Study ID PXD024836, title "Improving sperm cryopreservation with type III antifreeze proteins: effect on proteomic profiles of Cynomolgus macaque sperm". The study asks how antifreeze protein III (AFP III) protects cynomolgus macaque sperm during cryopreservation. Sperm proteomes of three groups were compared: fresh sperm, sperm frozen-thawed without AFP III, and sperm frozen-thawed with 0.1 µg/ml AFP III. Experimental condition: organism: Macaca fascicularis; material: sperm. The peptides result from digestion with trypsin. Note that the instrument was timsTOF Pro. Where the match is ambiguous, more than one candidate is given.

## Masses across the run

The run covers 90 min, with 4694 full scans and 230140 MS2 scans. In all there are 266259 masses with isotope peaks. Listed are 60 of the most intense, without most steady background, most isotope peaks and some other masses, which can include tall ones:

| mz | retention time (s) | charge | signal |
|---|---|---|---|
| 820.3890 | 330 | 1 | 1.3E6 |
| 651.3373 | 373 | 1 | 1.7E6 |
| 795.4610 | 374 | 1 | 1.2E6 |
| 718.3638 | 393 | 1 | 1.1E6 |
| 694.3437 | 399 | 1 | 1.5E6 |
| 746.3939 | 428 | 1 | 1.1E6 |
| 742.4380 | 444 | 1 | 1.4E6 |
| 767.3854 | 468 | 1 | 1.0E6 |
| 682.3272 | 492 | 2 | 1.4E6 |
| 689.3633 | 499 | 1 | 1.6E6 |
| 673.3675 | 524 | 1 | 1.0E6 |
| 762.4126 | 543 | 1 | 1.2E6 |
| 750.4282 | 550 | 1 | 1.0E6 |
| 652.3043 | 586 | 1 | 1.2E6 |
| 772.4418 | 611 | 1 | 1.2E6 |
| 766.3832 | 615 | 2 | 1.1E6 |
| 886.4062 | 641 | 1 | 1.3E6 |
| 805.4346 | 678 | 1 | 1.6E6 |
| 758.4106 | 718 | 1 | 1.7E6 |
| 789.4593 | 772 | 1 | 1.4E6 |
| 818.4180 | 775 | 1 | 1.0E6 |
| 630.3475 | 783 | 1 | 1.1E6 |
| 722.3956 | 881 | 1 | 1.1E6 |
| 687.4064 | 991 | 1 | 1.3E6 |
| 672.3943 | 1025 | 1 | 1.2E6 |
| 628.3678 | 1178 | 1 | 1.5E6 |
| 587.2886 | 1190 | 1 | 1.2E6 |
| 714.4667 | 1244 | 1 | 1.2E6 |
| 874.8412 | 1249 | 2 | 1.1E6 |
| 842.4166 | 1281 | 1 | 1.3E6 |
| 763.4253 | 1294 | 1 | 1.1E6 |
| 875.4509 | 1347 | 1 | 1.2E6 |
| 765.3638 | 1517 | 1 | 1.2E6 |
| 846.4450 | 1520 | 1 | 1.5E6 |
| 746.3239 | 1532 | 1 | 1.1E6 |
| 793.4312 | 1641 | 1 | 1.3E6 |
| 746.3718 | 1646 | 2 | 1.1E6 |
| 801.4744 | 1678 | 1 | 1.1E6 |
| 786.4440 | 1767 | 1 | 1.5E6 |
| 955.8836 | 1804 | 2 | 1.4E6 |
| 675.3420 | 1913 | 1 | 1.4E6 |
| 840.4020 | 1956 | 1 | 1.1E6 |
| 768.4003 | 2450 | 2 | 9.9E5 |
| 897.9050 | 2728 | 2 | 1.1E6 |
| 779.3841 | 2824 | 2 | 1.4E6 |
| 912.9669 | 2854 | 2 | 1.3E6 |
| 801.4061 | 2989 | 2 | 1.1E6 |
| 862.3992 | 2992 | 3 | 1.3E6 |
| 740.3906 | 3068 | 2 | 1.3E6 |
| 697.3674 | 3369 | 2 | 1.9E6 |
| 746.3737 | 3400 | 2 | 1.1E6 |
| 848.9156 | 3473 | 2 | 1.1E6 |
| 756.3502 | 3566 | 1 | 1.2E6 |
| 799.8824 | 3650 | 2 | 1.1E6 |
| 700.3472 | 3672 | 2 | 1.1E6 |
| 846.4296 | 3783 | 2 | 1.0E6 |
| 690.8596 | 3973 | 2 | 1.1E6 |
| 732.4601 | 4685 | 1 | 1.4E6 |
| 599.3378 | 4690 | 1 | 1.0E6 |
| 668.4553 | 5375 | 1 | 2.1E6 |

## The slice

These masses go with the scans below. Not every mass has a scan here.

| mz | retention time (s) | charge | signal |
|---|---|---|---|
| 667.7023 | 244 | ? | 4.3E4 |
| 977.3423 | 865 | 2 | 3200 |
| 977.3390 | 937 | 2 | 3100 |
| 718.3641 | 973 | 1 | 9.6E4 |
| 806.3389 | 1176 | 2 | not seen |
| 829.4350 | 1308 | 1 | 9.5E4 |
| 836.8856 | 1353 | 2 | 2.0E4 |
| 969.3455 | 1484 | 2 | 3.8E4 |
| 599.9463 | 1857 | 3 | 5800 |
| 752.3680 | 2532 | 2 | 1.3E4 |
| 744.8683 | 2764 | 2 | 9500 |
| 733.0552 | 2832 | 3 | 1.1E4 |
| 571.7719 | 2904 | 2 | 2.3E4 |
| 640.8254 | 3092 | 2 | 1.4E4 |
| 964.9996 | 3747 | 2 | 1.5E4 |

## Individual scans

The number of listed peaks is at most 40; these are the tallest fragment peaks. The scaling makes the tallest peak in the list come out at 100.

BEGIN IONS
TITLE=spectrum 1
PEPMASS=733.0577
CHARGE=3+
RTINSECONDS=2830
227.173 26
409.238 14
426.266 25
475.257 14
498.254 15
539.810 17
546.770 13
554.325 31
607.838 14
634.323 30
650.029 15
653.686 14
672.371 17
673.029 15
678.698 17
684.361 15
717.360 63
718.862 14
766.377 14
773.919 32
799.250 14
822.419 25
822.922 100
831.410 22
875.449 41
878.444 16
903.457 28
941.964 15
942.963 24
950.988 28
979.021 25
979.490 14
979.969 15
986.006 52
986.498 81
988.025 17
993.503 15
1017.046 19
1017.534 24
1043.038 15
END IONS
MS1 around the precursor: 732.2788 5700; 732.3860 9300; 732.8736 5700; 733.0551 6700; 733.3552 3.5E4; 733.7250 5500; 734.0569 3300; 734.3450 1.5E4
Interpreted peaks: 717.36 (y13 2+), 822.42 (y15 2+ +PL), 986.01 (y18 2+ +AQQ), 227.17 (b2 +LL), 426.27 (b4 +AQ), 554.33 (b5 +Q), 773.92 (b14 2+), 988.03 (b18 2+), 941.96 (y17-NH3 2+), 409.24 (b4-NH3), 979.02 (b18-H2O 2+), 672.37 (int PLPVHQ)
Peptide: LLAQQPLPVHQPHSLVSEGF
Confidence in the match: 85%
Not ruled out: another sequence or form (15%)

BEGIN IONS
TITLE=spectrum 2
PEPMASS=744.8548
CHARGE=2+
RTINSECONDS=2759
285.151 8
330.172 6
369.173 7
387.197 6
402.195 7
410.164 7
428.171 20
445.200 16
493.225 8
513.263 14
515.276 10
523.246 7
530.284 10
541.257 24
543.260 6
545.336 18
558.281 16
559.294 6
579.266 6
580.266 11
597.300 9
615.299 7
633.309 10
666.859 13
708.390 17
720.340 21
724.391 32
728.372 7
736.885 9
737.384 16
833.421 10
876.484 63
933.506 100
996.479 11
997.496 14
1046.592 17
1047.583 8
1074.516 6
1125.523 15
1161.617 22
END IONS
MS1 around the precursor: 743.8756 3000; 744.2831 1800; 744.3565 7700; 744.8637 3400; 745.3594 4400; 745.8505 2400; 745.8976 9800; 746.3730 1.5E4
Interpreted peaks: 633.31 (y6), 720.34 (y7 +S), 833.42 (y8 +L), 996.48 (y9 +Y), 1125.52 (y10 +E), 493.23 (b4)
Peptide: YTVEYLSNMVGGR
Confidence in the match: 90%

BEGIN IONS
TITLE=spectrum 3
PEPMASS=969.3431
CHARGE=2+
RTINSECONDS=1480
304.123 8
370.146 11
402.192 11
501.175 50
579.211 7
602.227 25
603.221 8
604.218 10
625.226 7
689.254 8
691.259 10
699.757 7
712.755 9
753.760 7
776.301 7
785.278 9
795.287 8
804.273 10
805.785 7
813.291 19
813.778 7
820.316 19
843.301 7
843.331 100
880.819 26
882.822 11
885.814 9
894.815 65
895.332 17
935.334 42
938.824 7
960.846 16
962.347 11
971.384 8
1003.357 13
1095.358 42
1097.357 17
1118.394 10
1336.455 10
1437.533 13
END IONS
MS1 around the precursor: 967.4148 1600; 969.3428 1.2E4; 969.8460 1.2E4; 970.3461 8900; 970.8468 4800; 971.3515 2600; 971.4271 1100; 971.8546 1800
Interpreted peaks: 370.15 (y3 +GYM), 501.18 (y4 +M), 602.23 (y5 +T), 689.25 (y6 +S), 843.33 (y8 +PG), 1003.36 (y9 +C[+57.0215]), 1118.39 (y10 +D), 402.19 (b4), 691.26 (b6 +C[+57.0215]E), 820.32 (b7 +E), 935.33 (b8 +D), 1095.36 (b9 +C[+57.0215]), 625.23 (b11 2+ +PG), 1336.46 (b12 +S), 1437.53 (b13 +T), 813.29 (b15 2+ +MG), 894.82 (b16 2+ +Y), 804.27 (b15-H2O 2+), 885.81 (b16-H2O 2+), 960.85 (precursor-NH3 2+)
Peptide: GKDTC[+57.0215]EEDC[+57.0215]PGSTMGYM
Confidence in the match: 99%

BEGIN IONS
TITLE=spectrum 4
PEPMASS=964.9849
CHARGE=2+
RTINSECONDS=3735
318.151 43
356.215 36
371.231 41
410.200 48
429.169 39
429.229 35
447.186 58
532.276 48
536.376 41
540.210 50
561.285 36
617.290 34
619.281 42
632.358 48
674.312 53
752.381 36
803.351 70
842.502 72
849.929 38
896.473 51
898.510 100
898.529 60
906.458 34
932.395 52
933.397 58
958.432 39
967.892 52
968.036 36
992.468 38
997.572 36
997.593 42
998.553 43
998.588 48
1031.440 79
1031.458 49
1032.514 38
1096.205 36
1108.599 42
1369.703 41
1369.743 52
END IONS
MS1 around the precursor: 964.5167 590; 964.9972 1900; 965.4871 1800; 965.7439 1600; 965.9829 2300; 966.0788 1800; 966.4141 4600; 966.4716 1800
Interpreted peaks: 898.53 (y8), 997.59 (y9 +V), 1369.70 (y13), 849.93 (y16 2+ +SEL), 318.15 (b3 +MVS), 447.19 (b4 +E), 617.29 (b6 +LG), 674.31 (b7 +G), 803.35 (b8 +E), 932.40 (b9 +E), 1031.46 (b10 +V), 371.23 (y3-H2O), 1108.60 (y10-H2O), 429.17 (b4-H2O), 356.22 (int LEL), 429.23 (int VSEL), 933.40 (b9 isotope), 998.59 (y9 isotope)
Peptide: MVSELGGEEVGPLELEIK
Confidence in the match: 99%

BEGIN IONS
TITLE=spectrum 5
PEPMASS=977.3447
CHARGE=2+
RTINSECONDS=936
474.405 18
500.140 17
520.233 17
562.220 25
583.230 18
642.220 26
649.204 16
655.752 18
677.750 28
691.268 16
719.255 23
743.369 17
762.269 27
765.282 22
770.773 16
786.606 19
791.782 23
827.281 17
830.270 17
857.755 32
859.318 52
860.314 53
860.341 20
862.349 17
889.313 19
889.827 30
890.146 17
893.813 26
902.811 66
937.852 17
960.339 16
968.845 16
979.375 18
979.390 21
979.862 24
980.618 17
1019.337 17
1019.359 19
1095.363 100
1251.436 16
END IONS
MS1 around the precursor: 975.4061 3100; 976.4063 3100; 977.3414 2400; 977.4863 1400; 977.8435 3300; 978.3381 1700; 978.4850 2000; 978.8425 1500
Against scan 3, this peptide measures about 16.00 Da heavier. Recurring here: that scan's b6 and b9. Shifted by that mass, divided by the ion's charge: scan 3's b16 2+ to 902.81, y8 to 859.32, y9 to 1019.36.
Interpreted peaks: 762.27 (y7), 859.32 (y8 +P), 1019.36 (y9 +C[+57.0215]), 562.22 (b5), 691.27 (b6 +E), 1095.36 (b9 +EDC[+57.0215]), 719.26 (b13 2+), 902.81 (b16 2+ +M[+15.9949]GY), 893.81 (b16-H2O 2+), 860.31 (y8 isotope)
Peptide: GKDTC[+57.0215]EEDC[+57.0215]PGSTM[+15.9949]GYM
Confidence in the match: 85%
Not ruled out: another sequence or form (15%)

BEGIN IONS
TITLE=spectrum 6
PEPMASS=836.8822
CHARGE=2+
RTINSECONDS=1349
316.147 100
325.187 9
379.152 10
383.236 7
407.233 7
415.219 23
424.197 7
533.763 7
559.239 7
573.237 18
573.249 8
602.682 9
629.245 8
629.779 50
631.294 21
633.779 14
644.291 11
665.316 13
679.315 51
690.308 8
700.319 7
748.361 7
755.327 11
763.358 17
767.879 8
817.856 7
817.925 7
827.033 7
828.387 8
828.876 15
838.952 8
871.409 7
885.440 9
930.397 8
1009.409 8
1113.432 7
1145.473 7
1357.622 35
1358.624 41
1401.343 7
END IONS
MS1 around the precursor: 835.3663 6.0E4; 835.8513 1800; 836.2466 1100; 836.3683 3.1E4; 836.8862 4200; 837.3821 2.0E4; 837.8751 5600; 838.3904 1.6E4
Interpreted peaks: 316.15 (y3 +PAE), 415.22 (y4 +V), 1145.47 (b11), 573.24 (b11 2+), 629.78 (b12 2+ +L), 1357.62 (b13 +V), 679.32 (b13 2+), 763.36 (b15 2+ +PA), 407.23 (int GHLV), 1358.62 (b13 isotope)
Peptide: KEAFGSTDDGHLVPAE
Confidence in the match: 75%
Not ruled out: another sequence or form (25%)

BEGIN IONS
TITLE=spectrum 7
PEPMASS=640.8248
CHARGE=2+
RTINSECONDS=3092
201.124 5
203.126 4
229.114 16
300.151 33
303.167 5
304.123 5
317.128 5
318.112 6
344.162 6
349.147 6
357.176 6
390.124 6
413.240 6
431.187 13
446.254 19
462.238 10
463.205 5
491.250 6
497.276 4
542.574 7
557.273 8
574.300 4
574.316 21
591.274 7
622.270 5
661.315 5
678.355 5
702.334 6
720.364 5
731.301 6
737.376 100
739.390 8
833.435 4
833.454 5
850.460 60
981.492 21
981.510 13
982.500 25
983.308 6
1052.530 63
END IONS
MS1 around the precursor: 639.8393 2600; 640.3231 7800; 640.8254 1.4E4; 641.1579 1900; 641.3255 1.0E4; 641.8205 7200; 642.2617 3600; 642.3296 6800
Interpreted peaks: 446.25 (y4), 574.32 (y5 +Q), 737.38 (y6 +Y), 850.46 (y7 +L), 981.51 (y8 +M), 491.25 (y8 2+), 1052.53 (y9 +A), 229.11 (b2 +DI), 300.15 (b3 +A), 431.19 (b4 +M), 833.44 (y7-NH3), 574.30 (y10-H2O 2+), 201.12 (a2), 349.15 (int YQG)
Peptide: DIAMLYQGLEK
Confidence in the match: 99%

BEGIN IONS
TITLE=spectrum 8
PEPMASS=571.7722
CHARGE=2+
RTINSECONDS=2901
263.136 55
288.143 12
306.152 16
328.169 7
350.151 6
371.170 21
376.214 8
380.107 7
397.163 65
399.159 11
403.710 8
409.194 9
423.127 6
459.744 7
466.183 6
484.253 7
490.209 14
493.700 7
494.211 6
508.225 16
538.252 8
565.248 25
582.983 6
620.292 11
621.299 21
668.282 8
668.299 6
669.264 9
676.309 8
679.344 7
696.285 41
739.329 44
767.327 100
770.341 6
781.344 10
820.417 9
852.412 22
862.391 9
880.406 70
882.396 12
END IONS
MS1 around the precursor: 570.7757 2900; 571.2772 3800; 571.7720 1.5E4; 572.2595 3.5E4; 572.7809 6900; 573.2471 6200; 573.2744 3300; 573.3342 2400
Interpreted peaks: 263.14 (y2 +PF), 376.21 (y3 +L), 397.16 (b3 +VC[+57.0215]H), 494.21 (b4 +P), 565.25 (b5 +A), 696.29 (b6 +M), 767.33 (b7 +A), 880.41 (b8 +L), 862.39 (b8-H2O), 739.33 (a7), 852.41 (a8), 306.15 (int HPA), 371.17 (int PAMA), 466.18 (int C[+57.0215]HPA), 484.25 (int PAMAL)
Peptide: VC[+57.0215]HPAMALPF
Confidence in the match: 99%

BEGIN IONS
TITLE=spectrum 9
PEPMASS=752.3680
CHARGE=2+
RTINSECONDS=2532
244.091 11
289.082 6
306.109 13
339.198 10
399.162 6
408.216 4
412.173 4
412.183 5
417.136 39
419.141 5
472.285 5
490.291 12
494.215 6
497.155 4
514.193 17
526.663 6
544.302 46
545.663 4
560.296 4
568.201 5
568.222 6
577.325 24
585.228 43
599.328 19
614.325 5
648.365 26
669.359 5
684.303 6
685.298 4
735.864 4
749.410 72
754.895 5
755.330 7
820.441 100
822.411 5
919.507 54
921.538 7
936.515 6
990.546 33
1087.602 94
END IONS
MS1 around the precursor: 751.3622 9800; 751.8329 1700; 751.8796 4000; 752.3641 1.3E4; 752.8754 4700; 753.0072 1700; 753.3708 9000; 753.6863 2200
Interpreted peaks: 490.29 (y4), 577.33 (y5 +S), 648.37 (y6 +A), 749.41 (y7 +T), 820.44 (y8 +A), 919.51 (y9 +V), 990.55 (y10 +A), 1087.60 (y11 +P), 544.30 (y11 2+), 289.08 (b2 +[+42.0106]-MD), 417.14 (b3 +Q), 514.19 (b4 +P), 585.23 (b5 +A), 684.30 (b6 +V), 755.33 (b7 +A), 472.29 (y4-H2O), 560.30 (y5-NH3), 599.33 (y12-H2O 2+), 497.16 (b4-NH3), 568.20 (b5-NH3), 244.09 (int DQ), 339.20 (int PAVA)
Peptide: [+42.0106]-MDQPAVATASTTLR
Confidence in the match: 99%

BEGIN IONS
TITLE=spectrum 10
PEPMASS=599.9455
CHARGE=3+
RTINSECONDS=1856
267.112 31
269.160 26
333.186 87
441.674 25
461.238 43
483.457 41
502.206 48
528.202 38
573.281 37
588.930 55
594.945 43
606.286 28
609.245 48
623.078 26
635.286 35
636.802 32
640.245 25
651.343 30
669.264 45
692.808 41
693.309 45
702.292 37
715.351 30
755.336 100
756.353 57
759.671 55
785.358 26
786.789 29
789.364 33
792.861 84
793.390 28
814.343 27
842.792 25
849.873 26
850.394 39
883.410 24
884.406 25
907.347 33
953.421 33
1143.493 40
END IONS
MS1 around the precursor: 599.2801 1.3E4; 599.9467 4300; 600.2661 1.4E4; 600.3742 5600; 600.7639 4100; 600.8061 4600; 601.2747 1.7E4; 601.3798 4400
Interpreted peaks: 333.19 (y2 +WK), 883.41 (y6), 692.81 (y10 2+), 792.86 (y12 2+ +SL), 693.31 (y10 2+ isotope), 884.41 (y6 isotope)
Peptide: VNSLDKEEQYMQWK
Confidence in the match: 90%

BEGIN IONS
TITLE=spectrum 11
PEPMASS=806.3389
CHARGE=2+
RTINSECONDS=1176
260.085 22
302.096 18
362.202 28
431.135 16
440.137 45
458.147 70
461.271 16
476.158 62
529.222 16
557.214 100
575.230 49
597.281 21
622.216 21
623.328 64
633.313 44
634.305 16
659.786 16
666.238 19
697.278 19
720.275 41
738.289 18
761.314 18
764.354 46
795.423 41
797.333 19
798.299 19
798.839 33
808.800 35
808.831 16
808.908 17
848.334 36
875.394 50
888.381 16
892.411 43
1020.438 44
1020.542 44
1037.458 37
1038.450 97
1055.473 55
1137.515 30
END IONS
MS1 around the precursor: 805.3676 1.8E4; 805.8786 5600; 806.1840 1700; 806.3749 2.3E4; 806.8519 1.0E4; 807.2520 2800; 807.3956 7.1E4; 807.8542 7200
Interpreted peaks: 362.20 (y3 +SQK), 461.27 (y4 +V), 633.31 (y6 +GD), 764.35 (y7 +M), 892.41 (y8 +Q), 1055.47 (y9 +Y), 260.09 (b3 +SGD), 458.15 (b5 +S[-18.0106]E), 557.21 (b6 +V), 720.28 (b7 +Y), 848.33 (b8 +Q), 875.39 (y8-NH3), 1037.46 (y9-H2O), 1038.45 (y9-NH3), 1137.52 (y10-NH3), 440.14 (b5-H2O), 529.22 (a6), 797.33 (precursor-H2O 2+)
Peptide: SGDS[-18.0106]EVYQMGDVSQK
Confidence in the match: 40%
Not ruled out: SGDSE[-18.0106]VYQMGDVSQK (30%); S[-18.0106]GDSEVYQMGDVSQK (5%); SGD[-18.0106]SEVYQMGDVSQK (5%); another sequence or form (20%)

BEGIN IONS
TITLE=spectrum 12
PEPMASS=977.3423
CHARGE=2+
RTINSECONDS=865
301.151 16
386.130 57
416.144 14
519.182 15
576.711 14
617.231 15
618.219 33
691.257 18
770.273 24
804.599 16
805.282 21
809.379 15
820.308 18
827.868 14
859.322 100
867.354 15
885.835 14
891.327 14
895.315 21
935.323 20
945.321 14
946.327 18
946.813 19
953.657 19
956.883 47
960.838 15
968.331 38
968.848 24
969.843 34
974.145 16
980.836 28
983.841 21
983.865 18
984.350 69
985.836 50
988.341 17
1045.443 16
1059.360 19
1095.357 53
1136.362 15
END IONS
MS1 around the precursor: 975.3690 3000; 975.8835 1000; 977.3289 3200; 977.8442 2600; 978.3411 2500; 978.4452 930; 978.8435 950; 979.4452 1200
The same precursor as scan 5. A modification may sit on another residue here, which would move the fragments between the two sites. Recurring here: that scan's b6, b9 and y8.
Interpreted peaks: 386.13 (y3 +GYM[+15.9949]), 618.22 (y5 +TM), 859.32 (y8 +PGS), 301.15 (b3 +GKD), 691.26 (b6 +TC[+57.0215]E), 820.31 (b7 +E), 935.32 (b8 +D), 1095.36 (b9 +C[+57.0215]), 968.33 (precursor-H2O 2+)
Peptide: GKDTC[+57.0215]EEDC[+57.0215]PGSTMGYM[+15.9949]
Confidence in the match: 65%
Not ruled out: GKDTC[+57.0215]EEDC[+57.0215]PGSTM[+15.9949]GYM (20%); another sequence or form (15%)

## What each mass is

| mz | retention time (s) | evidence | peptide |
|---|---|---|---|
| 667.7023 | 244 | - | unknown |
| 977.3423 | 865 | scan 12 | GKDTC[+57.0215]EEDC[+57.0215]PGSTMGYM[+15.9949] (site uncertain) |
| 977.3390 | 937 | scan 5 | GKDTC[+57.0215]EEDC[+57.0215]PGSTM[+15.9949]GYM |
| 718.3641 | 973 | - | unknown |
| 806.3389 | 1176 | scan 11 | SGDS[-18.0106]EVYQMGDVSQK (site uncertain) |
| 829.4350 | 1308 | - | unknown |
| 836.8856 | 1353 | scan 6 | KEAFGSTDDGHLVPAE (uncertain) |
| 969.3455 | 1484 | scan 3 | GKDTC[+57.0215]EEDC[+57.0215]PGSTMGYM |
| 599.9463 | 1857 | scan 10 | VNSLDKEEQYMQWK |
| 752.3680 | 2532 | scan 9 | [+42.0106]-MDQPAVATASTTLR |
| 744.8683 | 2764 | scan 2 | YTVEYLSNMVGGR |
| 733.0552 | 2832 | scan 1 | LLAQQPLPVHQPHSLVSEGF |
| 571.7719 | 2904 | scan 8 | VC[+57.0215]HPAMALPF |
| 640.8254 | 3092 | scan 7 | DIAMLYQGLEK |
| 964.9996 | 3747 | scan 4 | MVSELGGEEVGPLELEIK |